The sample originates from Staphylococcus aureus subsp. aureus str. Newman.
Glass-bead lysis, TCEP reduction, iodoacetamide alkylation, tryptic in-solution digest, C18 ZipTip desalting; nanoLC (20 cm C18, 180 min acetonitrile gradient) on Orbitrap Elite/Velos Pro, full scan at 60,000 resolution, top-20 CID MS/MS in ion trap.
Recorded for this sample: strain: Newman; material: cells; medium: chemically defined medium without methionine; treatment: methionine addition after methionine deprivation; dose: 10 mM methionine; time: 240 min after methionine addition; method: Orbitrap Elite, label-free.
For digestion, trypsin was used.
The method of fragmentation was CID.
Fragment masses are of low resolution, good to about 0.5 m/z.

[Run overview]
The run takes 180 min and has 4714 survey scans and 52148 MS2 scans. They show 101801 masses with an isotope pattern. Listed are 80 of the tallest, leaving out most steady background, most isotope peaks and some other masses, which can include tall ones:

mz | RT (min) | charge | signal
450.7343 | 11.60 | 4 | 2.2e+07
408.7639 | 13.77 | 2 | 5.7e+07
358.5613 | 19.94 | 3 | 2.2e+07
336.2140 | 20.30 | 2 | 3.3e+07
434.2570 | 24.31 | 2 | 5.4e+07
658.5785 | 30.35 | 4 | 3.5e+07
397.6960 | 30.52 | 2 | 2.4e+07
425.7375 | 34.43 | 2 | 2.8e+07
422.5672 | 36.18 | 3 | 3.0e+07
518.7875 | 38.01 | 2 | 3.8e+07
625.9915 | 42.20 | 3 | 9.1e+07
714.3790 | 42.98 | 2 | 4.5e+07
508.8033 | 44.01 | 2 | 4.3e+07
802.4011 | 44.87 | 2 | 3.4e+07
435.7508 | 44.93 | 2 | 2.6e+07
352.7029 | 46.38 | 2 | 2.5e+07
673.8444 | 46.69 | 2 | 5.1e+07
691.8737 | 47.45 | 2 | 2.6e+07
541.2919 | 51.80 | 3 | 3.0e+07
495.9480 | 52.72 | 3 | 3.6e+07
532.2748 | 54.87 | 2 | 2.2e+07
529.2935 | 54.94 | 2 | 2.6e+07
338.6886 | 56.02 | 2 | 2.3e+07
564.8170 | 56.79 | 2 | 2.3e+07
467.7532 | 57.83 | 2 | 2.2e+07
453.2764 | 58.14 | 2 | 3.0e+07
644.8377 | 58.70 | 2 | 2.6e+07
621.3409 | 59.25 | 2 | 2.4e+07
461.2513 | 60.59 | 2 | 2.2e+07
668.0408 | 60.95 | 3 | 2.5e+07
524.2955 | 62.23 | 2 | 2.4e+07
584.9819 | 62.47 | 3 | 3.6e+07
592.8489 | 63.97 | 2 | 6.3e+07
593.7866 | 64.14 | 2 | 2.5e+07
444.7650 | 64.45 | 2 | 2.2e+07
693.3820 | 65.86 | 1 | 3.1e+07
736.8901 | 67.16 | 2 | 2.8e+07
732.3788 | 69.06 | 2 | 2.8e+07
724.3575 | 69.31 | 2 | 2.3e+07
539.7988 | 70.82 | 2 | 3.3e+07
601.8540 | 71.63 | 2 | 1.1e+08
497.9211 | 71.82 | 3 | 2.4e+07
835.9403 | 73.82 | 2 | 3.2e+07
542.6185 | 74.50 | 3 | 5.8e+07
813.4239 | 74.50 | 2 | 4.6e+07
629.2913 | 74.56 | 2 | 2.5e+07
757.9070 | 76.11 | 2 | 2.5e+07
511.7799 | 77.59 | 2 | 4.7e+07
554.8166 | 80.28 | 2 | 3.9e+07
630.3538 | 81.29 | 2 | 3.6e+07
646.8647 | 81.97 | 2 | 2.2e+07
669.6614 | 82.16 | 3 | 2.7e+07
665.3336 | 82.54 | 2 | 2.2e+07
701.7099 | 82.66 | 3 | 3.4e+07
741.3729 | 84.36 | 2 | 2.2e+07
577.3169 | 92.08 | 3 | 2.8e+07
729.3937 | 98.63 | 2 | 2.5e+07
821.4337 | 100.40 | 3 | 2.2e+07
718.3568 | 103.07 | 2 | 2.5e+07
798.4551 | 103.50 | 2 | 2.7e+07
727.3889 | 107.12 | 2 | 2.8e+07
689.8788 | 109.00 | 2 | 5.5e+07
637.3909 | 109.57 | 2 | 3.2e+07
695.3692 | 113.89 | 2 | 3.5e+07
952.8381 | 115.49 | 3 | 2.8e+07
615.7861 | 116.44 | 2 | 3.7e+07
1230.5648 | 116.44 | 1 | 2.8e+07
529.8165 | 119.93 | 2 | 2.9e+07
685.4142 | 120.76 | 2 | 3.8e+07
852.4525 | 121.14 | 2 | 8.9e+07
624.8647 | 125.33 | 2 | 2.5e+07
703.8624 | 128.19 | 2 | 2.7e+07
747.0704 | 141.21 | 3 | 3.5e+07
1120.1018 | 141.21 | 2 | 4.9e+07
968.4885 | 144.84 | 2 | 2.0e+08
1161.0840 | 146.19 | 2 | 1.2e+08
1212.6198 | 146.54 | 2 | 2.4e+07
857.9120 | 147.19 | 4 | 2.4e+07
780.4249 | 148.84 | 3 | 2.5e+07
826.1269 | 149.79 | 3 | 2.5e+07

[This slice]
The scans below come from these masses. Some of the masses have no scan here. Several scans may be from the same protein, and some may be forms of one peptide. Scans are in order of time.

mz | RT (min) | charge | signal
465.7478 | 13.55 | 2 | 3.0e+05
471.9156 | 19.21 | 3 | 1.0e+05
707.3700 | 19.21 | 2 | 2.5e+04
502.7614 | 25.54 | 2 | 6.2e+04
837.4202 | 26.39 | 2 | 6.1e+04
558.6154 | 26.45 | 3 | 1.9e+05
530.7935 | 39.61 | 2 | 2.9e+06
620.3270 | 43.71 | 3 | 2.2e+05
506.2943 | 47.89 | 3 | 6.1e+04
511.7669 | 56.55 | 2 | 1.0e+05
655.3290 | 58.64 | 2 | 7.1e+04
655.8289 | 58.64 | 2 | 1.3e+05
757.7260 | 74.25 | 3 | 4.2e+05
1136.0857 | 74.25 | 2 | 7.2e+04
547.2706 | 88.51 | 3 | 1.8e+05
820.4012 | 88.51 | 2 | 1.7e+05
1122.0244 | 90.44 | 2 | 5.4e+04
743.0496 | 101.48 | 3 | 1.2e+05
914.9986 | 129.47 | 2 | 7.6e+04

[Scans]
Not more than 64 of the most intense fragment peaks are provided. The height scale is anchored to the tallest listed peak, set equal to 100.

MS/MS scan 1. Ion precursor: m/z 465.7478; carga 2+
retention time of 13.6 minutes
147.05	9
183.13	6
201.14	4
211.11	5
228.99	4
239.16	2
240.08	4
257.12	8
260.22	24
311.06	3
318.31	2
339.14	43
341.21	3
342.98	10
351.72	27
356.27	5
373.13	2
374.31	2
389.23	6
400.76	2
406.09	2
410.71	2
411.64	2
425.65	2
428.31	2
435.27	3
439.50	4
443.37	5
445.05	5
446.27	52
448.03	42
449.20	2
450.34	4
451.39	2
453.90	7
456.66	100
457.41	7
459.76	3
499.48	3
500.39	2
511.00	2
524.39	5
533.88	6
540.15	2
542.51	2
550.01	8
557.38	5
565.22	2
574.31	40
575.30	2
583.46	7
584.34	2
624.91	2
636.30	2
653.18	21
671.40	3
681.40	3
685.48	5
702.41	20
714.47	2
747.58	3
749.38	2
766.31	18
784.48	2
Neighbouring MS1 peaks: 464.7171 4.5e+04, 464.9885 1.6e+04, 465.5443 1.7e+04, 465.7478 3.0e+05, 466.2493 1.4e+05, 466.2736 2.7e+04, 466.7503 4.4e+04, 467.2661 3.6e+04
Assigned peaks:
147.05	y1 +K
260.22	y2 +I
389.23	y3 +E
446.27	y4 +G
574.31	y5 +Q
702.41	y6 +Q
351.72	y6^2+
671.40	b6
557.38	y5-NH3
342.98	y6-H2O^2+
211.11	b2-H2O
339.14	b3-H2O
653.18	b6-H2O
766.31	b7-H2O
201.14	a2
456.66	precursor-H2O^2+
575.30	y5 iso1
Plausible peptides: {"EVQQGEIK": 0.99}

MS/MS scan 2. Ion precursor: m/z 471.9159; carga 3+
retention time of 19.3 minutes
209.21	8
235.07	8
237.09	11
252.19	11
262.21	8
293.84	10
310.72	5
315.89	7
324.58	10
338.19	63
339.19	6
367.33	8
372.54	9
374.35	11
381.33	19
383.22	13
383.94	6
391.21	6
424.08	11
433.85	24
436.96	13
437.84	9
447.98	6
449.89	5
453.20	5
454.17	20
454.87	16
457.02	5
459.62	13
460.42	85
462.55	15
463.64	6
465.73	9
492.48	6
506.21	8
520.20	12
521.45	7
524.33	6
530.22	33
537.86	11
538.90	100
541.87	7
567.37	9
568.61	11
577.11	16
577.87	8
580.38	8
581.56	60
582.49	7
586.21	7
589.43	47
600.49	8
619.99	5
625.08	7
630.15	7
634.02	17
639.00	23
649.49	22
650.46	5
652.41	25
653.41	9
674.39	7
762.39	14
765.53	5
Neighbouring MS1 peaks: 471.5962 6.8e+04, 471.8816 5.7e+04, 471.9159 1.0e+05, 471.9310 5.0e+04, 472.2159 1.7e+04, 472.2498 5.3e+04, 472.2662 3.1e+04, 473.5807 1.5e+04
Assigned peaks:
262.21	y2 +SR
391.21	y3 +E
520.20	y4 +E
649.49	y5 +E
762.39	y6 +L
589.43	y10^2+
639.00	y11^2+ +V
237.09	b2 +HV
524.33	b5 +SSL
652.41	b6 +K
765.53	b7 +L
447.98	b8^2+ +E
577.11	b10^2+ +EE
506.21	b5-H2O
209.21	a2
383.22	b7^2+ or a4
650.46	y5 iso1
653.41	b6 iso1
Plausible peptides: {"HVSSLKLEEESR": 0.99}

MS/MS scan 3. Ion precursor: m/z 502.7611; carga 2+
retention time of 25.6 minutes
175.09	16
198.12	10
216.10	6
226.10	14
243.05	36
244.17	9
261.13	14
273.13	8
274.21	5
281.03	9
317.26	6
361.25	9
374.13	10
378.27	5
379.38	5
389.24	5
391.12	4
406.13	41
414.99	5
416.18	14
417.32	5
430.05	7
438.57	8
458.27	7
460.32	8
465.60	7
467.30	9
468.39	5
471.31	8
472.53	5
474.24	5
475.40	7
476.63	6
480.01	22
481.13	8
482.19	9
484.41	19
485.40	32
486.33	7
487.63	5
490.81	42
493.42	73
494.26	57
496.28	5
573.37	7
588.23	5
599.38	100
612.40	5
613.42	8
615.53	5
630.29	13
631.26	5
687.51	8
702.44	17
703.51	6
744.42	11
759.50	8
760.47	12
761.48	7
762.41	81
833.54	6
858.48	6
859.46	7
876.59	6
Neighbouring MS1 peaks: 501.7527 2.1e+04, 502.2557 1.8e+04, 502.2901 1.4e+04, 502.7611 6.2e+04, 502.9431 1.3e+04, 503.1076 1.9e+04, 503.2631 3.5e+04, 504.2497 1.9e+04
Assigned peaks:
261.13	y2 +NK
374.13	y3 +L
599.38	y5 +PQ
762.41	y6 +Y
876.59	y7 +N
243.05	b2 +[+57.0215]-AN
406.13	b3 +Y
631.26	b5 +PQ
744.42	b6 +L
858.48	b7 +N
859.46	y7-NH3
226.10	b2-NH3
389.24	b3-NH3
378.27	a3
493.42	precursor-H2O^2+
Plausible peptides: {"[+57.0215]-ANYPQLNK": 0.70, "another sequence or form": 0.30}

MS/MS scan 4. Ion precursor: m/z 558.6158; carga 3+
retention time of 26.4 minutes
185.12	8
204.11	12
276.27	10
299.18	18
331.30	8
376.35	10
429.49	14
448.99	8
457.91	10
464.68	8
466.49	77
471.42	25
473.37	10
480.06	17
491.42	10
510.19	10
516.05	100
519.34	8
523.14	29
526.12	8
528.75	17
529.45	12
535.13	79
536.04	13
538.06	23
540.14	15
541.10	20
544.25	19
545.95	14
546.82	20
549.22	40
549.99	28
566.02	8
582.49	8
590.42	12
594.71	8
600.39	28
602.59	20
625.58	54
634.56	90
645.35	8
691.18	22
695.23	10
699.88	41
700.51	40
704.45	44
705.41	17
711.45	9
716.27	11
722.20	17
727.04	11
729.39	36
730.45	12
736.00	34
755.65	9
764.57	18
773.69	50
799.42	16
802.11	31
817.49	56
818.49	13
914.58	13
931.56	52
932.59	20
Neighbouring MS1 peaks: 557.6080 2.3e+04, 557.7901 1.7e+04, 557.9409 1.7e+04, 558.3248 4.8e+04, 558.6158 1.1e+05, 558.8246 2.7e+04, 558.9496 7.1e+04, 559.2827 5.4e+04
Assigned peaks:
204.11	y2 +GK
471.42	y5 +GPI
600.39	y6 +E
729.39	y7 +E
429.49	y8^2+ +K
480.06	y9^2+ +T
566.02	y11^2+ +TA
634.56	y12^2+ +H
699.88	y13^2+ +M
773.69	y14^2+ +F
802.11	y15^2+ +G
535.13	y15^3+
276.27	b3 +AGF
544.25	b5 +MH
645.35	b6 +T
716.27	b7 +A
817.49	b8 +T
473.37	b9^2+ +K
538.06	b10^2+ +E
602.59	b11^2+ +E
736.00	b14^2+ +GPI
299.18	y3-H2O
582.49	y6-H2O
711.45	y7-H2O
727.04	b14-H2O^2+
755.65	b15-H2O^2+
764.57	b15^2+ or y14-H2O^2+
730.45	y7 iso1
818.49	b8 iso1
Plausible peptides: {"AGFMHTATKEEGPIGK": 0.99}

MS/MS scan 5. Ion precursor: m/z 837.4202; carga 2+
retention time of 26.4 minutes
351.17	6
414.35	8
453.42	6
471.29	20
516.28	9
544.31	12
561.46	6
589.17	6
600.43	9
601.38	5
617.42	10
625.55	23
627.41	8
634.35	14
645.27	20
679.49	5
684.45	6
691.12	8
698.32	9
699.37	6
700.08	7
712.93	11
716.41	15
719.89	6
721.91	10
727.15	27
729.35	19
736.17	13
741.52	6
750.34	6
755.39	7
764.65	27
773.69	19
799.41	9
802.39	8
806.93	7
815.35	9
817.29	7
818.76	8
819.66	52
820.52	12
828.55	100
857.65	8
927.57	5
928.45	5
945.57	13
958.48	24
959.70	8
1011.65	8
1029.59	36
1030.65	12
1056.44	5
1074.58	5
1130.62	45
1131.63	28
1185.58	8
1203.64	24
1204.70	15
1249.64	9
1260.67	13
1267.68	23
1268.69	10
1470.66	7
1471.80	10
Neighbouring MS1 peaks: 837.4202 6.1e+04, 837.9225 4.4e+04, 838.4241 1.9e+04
The same neutral mass as scan 4, at another charge and at about the same time. Recurring here: scan 4's b8, b14^2+, y5, y6, y7, y12^2+, y13^2+ and y14^2+.
Assigned peaks:
414.35	y4
471.29	y5 +G
600.43	y6 +E
729.35	y7 +E
857.65	y8 +K
958.48	y9 +T
1029.59	y10 +A
1130.62	y11 +T
1267.68	y12 +H
634.35	y12^2+
700.08	y13^2+ +M
773.69	y14^2+ +F
544.31	b5
645.27	b6 +T
716.41	b7 +A
817.29	b8 +T
945.57	b9 +K
1074.58	b10 +E
1203.64	b11 +E
1260.67	b12 +G
679.49	b13^2+ +P
1470.66	b14 +I
736.17	b14^2+
453.42	y5-H2O
1011.65	y10-H2O
1249.64	y12-H2O
625.55	y12-H2O^2+
627.41	b6-H2O
698.32	b7-H2O
799.41	b8-H2O
927.57	b9-H2O
928.45	b9-NH3
1056.44	b10-H2O
1185.58	b11-H2O
516.28	a5
617.42	a6
764.65	b15^2+ or y14-H2O^2+
828.55	precursor-H2O^2+
1030.65	y10 iso1
1131.63	y11 iso1
1204.70	b11 iso1
1268.69	y12 iso1
Plausible peptides: {"AGFMHTATKEEGPIGK": 0.99}

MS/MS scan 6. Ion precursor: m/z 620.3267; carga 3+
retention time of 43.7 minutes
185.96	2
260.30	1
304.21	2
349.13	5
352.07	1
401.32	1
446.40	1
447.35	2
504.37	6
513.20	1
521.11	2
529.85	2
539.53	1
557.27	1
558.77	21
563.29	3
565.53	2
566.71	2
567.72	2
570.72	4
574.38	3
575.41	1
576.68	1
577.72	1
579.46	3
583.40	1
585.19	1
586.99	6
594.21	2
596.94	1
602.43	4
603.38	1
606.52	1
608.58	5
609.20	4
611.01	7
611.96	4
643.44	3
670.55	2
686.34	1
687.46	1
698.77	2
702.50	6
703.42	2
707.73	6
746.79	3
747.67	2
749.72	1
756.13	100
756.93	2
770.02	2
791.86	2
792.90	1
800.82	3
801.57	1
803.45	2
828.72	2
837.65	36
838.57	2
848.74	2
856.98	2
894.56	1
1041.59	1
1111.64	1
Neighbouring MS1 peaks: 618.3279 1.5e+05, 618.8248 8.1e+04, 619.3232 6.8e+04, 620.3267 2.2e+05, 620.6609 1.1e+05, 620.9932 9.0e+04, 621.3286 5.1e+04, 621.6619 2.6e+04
Assigned peaks:
702.50	y6
586.99	y10^2+
756.13	y13^2+ +PQL
837.65	y14^2+ +Y
558.77	y14^3+
349.13	b3 +ANY
579.46	b10^2+
703.42	y6 iso1
Plausible peptides: {"ANYPQLNKEVQQGEIK": 0.99}

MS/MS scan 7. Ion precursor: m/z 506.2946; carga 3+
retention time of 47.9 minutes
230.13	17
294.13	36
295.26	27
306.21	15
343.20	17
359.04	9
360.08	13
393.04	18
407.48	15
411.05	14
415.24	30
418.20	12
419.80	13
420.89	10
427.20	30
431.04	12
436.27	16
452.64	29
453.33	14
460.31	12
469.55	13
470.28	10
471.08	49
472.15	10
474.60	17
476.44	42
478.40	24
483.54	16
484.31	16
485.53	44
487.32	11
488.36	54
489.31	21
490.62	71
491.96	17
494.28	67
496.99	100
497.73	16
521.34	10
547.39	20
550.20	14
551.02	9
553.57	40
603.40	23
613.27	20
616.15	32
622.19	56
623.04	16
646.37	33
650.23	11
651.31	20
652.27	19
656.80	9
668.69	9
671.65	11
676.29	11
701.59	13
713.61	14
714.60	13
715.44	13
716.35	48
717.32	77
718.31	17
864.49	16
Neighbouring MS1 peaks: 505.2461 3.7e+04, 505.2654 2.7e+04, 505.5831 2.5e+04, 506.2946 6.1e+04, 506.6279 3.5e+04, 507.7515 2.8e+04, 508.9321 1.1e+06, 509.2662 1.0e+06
Assigned peaks: nothing assigned
Plausible peptides: none found

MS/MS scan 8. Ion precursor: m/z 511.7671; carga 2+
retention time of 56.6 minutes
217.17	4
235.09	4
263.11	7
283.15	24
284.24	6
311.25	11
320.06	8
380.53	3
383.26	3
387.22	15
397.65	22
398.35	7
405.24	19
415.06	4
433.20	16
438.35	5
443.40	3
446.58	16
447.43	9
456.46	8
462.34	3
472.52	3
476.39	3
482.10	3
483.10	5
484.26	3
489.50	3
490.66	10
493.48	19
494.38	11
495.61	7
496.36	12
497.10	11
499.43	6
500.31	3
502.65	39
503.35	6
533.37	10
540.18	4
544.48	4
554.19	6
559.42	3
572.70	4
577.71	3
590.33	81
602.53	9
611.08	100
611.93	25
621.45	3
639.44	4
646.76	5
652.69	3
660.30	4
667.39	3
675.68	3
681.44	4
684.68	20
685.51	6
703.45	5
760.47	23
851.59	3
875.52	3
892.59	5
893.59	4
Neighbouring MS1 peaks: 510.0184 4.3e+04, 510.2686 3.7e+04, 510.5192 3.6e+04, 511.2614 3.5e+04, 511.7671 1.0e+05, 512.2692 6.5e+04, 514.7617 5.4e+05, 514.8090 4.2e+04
Assigned peaks:
533.37	y5
590.33	y6 +G
703.45	y7 +I
760.47	y8 +G
875.52	y9 +N[+0.9840]
263.11	b2 +FN[+0.9840]
320.06	b3 +G
433.20	b4 +I
235.09	a2
405.24	a4
502.65	precursor-H2O^2+
Plausible peptides: {"FN[+0.9840]GIGSSALR": 0.99}

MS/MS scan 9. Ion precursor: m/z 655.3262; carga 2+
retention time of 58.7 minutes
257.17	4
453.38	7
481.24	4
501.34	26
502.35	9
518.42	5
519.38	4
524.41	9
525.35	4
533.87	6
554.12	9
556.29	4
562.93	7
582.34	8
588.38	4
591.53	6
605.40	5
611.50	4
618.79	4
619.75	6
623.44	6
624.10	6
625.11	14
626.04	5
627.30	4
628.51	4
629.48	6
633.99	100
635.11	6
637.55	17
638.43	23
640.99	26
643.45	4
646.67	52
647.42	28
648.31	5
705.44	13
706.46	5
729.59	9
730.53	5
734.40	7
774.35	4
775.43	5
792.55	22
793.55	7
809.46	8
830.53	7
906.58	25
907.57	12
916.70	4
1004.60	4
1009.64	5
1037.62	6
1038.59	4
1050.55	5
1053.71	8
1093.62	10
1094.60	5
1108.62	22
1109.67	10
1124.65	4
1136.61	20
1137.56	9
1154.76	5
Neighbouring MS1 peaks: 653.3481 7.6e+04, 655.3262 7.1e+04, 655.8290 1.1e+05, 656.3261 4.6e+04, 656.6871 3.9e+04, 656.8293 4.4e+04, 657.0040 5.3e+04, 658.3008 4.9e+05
Assigned peaks:
705.44	y7
792.55	y8 +S
1053.71	y10 +FN
1124.65	y11 +A
562.93	y11^2+
257.17	b3 +ANA
518.42	b5 +FN
605.40	b6 +S
809.46	b8 +GF
775.43	y8-NH3
554.12	y11-H2O^2+
588.38	b6-NH3
501.34	y5 or b5-NH3
906.58	y9 or b9
646.67	precursor-H2O^2+
706.46	y7 iso1
793.55	y8 iso1
Plausible peptides: {"ANAFNSGFPASVK": 0.90}

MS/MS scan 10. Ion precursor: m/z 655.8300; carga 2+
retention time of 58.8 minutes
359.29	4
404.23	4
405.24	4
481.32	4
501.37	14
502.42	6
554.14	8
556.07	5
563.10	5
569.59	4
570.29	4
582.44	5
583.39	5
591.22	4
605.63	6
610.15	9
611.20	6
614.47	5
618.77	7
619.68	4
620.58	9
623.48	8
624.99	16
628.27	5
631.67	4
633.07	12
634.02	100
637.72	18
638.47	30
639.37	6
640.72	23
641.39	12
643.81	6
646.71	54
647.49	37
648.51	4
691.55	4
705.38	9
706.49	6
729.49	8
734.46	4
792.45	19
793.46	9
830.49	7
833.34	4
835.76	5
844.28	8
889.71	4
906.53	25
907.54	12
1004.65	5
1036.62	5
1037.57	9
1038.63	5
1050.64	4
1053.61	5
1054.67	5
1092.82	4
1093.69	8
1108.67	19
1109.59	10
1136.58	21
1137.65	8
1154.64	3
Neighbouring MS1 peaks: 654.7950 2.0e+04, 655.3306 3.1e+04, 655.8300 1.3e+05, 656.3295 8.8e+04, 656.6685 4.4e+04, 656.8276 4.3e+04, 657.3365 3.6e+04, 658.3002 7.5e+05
Assigned peaks:
501.37	y5
705.38	y7 +GF
792.45	y8 +S
906.53	y9 +N
1053.61	y10 +F
646.71	precursor-H2O^2+
502.42	y5 iso1
793.46	y8 iso1
907.54	y9 iso1
Plausible peptides: {"ANAFNSGFPASVK as its M+1 isotope": 0.90, "AN[+0.9840]AFNSGFPASVK": 0.10}

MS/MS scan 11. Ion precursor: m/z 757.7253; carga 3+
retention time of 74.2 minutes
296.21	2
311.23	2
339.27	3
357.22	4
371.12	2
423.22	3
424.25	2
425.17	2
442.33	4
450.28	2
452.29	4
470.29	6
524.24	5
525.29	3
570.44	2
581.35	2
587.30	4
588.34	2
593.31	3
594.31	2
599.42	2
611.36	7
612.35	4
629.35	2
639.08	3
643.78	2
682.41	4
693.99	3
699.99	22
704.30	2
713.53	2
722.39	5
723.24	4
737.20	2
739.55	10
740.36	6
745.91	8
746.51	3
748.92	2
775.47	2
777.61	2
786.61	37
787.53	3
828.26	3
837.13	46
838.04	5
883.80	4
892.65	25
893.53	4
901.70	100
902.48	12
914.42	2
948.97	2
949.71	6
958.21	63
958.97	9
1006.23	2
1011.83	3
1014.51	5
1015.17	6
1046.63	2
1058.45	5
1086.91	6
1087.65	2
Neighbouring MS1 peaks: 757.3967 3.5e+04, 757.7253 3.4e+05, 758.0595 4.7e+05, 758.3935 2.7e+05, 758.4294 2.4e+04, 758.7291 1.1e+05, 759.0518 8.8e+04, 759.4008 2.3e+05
Assigned peaks:
775.47	y7
786.61	y14^2+
837.13	y15^2+ +T
901.70	y16^2+ +E
958.21	y17^2+ +I
1014.51	y18^2+ +L
470.29	b5
748.92	b14^2+
339.27	b4-H2O
452.29	b5-H2O
581.35	b6-H2O
682.41	b7-H2O
Plausible peptides: {"VGSLIETPATYNHLSAQDNLK": 0.99}

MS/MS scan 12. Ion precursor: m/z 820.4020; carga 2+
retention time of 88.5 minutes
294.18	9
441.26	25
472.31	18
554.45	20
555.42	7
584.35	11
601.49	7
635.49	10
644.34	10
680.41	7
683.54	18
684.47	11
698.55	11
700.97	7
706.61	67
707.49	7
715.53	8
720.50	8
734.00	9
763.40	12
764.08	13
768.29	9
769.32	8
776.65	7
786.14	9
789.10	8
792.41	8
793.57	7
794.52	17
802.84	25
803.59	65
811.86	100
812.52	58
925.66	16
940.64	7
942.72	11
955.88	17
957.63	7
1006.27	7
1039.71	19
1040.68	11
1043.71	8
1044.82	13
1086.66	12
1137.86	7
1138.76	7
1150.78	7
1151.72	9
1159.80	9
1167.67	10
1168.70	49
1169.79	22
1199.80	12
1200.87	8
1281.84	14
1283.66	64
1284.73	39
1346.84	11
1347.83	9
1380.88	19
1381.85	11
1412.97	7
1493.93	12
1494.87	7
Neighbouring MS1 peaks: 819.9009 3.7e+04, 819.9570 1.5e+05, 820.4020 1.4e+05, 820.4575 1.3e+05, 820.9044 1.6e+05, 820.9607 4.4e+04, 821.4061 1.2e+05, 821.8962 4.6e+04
Assigned peaks:
294.18	y2 +FK
441.26	y3 +F
554.45	y4 +I
683.54	y5 +E
812.52	y6 +E
925.66	y7 +L
1039.71	y8 +N
1168.70	y9 +E
1283.66	y10 +D
706.61	y11^2+ +K
472.31	b4
601.49	b5 +E
715.53	b6 +N
957.63	b8 +LE
1086.66	b9 +E
1199.80	b10 +I
1346.84	b11 +F
1493.93	b12 +F
794.52	y6-H2O
1150.78	y9-H2O
1151.72	y9-NH3
584.35	b5-NH3
940.64	b8-NH3
811.86	precursor-H2O^2+
555.42	y4 iso1
1040.68	y8 iso1
1169.79	y9 iso1
1200.87	b10 iso1
1284.73	y10 iso1
1347.83	b11 iso1
1494.87	b12 iso1
Plausible peptides: {"NNKDENLEEIFFK": 0.99}

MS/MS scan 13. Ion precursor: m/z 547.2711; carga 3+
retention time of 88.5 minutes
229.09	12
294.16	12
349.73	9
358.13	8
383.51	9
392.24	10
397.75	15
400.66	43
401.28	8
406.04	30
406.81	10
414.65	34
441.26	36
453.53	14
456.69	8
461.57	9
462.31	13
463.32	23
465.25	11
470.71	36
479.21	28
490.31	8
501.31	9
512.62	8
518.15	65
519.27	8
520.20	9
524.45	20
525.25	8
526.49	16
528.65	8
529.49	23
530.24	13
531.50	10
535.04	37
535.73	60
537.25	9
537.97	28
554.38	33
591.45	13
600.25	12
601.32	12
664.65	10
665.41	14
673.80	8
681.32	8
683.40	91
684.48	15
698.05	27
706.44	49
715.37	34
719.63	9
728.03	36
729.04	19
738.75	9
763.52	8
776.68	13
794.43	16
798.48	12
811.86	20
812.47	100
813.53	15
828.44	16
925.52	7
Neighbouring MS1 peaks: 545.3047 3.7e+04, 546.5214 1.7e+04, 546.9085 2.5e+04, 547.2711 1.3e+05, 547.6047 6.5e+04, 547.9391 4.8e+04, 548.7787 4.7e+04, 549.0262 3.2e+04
Same neutral mass as scan 12, at another charge and at about the same time. Shared peaks include that scan's b6, y2, y3, y4, y5, y6, y7 and y11^2+.
Assigned peaks:
294.16	y2 +FK
441.26	y3 +F
554.38	y4 +I
683.40	y5 +E
812.47	y6 +E
925.52	y7 +L
463.32	y7^2+
706.44	y11^2+
763.52	y12^2+ +N
229.09	b2 +NN
715.37	b6
358.13	b6^2+
828.44	b7 +L
414.65	b7^2+
479.21	b8^2+ +E
600.25	b10^2+ +EI
673.80	b11^2+ +F
591.45	b10-H2O^2+
684.48	y5 iso1
813.53	y6 iso1
Plausible peptides: {"NNKDENLEEIFFK": 0.99}

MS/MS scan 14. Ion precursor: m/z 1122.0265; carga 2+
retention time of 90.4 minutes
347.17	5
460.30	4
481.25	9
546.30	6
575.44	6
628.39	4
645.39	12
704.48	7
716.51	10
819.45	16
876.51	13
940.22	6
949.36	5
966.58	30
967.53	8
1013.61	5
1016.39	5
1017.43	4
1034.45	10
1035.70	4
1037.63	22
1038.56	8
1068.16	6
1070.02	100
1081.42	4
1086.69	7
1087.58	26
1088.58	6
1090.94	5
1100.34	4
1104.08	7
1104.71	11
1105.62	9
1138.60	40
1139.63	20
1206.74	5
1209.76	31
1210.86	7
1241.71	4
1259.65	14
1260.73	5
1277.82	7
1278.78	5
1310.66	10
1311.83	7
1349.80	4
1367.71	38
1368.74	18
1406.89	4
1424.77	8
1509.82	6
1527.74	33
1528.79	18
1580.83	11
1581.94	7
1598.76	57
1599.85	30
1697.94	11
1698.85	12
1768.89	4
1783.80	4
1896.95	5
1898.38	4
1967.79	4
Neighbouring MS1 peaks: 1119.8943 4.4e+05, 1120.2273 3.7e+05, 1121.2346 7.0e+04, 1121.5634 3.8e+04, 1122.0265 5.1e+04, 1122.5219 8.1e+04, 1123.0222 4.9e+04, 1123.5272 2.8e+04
Assigned peaks:
460.30	y4
575.44	y5 +D
704.48	y6 +E
819.45	y7 +D
966.58	y8 +F
1037.63	y9 +A
1138.60	y10 +T
1209.76	y11 +A
1310.66	y12 +T
1367.71	y13 +G
1527.74	y14 +C[+57.0215]
1598.76	y15 +A
1697.94	y16 +V
1768.89	y17 +A
1086.69	y20^2+ +FQQ
546.30	b5
645.39	b6 +V
716.51	b7 +A
876.51	b8 +C[+57.0215]
1034.45	b10 +GT
1105.62	b11 +A
1206.74	b12 +T
1277.82	b13 +A
1424.77	b14 +F
1783.80	b17 +DED
1349.80	y13-H2O
1509.82	y14-H2O
1580.83	y15-H2O
628.39	b6-NH3
1016.39	b10-H2O
1087.58	b11-H2O
1259.65	b13-H2O
967.53	y8 iso1
1038.56	y9 iso1
1139.63	y10 iso1
1210.86	y11 iso1
1278.78	b13 iso1
1311.83	y12 iso1
1368.74	y13 iso1
1528.79	y14 iso1
1581.94	y15-H2O iso1
1599.85	y15 iso1
1698.85	y16 iso1
Plausible peptides: {"AFQQAVAC[+57.0215]GTATAFDEDLATR": 0.99}

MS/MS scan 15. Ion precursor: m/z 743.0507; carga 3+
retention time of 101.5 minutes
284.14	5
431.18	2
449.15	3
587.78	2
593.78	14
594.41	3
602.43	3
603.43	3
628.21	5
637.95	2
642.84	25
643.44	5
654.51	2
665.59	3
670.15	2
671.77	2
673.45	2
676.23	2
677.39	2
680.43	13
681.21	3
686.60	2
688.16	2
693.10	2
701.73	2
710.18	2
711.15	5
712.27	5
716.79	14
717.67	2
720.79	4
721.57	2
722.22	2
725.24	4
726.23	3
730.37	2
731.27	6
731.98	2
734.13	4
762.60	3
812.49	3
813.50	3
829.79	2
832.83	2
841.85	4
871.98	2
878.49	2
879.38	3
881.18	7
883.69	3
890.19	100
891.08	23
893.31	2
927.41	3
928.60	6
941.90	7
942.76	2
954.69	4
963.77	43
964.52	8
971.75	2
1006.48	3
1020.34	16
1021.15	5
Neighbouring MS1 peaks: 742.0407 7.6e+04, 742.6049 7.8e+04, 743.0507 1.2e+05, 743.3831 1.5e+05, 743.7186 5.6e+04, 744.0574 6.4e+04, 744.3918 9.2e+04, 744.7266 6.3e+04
Assigned peaks: nothing assigned
Plausible peptides: no confident match

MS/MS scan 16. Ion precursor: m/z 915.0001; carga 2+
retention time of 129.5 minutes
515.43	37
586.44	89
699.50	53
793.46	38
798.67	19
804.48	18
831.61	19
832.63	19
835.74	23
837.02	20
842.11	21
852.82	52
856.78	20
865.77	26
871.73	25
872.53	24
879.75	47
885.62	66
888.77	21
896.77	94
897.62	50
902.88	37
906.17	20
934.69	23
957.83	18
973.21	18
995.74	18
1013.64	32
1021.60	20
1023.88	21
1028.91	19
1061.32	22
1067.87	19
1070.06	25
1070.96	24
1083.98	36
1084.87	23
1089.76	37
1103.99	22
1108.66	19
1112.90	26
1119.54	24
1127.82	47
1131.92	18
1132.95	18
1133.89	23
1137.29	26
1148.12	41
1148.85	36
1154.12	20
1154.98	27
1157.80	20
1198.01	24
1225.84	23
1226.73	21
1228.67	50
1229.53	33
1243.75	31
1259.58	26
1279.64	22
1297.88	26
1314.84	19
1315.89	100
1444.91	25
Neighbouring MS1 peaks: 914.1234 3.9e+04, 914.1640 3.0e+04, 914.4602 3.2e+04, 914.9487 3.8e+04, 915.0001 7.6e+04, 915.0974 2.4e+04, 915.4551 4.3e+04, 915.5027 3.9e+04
Assigned peaks:
515.43	y4
586.44	y5 +A
699.50	y6 +I
885.62	y7 +W
1013.64	y8 +Q
1127.82	y9 +N
1228.67	y10 +T
1315.89	y11 +S
1444.91	y12 +E
1243.75	b11
1314.84	b12 +A
906.17	precursor-H2O^2+
1229.53	y10 iso1
Plausible peptides: {"IGTLESTNQWIANLIR": 0.99}

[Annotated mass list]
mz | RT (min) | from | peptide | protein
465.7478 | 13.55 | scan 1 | EVQQGEIK | SAV0954
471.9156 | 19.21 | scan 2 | HVSSLKLEEESR | Acetyltransferase, GNAT family protein (A0A0H3K9N4)
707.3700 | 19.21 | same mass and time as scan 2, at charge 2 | HVSSLKLEEESR | Acetyltransferase, GNAT family protein (A0A0H3K9N4)
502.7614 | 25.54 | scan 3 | [+57.0215]-ANYPQLNK (uncertain) | SAV0954, if the peptide is right
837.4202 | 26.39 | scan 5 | AGFMHTATKEEGPIGK | Acetyltransferase, GNAT family protein (A0A0H3K9N4)
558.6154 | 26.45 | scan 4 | AGFMHTATKEEGPIGK | Acetyltransferase, GNAT family protein (A0A0H3K9N4)
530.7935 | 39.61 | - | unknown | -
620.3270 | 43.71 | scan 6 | ANYPQLNKEVQQGEIK | SAV0954
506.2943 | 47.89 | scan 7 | unknown | -
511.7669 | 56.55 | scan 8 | FN[+0.9840]GIGSSALR | Acetyltransferase, GNAT family protein (A0A0H3K9N4)
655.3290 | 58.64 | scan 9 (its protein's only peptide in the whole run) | ANAFNSGFPASVK | ABC transporter ATP-binding protein (A0A0H3K8S2) (rests on one peptide)
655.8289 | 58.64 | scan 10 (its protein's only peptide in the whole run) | ANAFNSGFPASVK as its M+1 isotope | ABC transporter ATP-binding protein (A0A0H3K8S2) (rests on one peptide)
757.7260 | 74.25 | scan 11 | VGSLIETPATYNHLSAQDNLK | bsaF
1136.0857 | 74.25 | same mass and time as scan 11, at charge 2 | VGSLIETPATYNHLSAQDNLK | bsaF
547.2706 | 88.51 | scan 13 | NNKDENLEEIFFK | bsaF
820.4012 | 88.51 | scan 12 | NNKDENLEEIFFK | bsaF
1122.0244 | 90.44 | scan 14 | AFQQAVAC[+57.0215]GTATAFDEDLATR | fruB
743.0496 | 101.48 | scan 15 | unknown | -
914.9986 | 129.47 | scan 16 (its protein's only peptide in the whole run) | IGTLESTNQWIANLIR | LysR family regulatory protein (A0A0H3KA59) (rests on one peptide)

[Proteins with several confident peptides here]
- Scans 1 and 6: 2 peptides of Putative peptidyl-prolyl cis-trans isomerase (SAV0954, Q99VD4). These scans cover residues 2-17 of its 197 residues. Scan 3 may belong here too.
- Scans 2, 4, 5 and 8: 3 peptides of Acetyltransferase, GNAT family protein (NWMN_2033, A0A0H3K9N4). These scans cover residues 142-157, 169-180 and 223-232 of its 286 residues.
- Scans 11, 12 and 13: 2 peptides of Lantibiotic immunity protein F (bsaF, A0A0H3K976). These scans cover residues 77-97 and 213-225 of its 232 residues.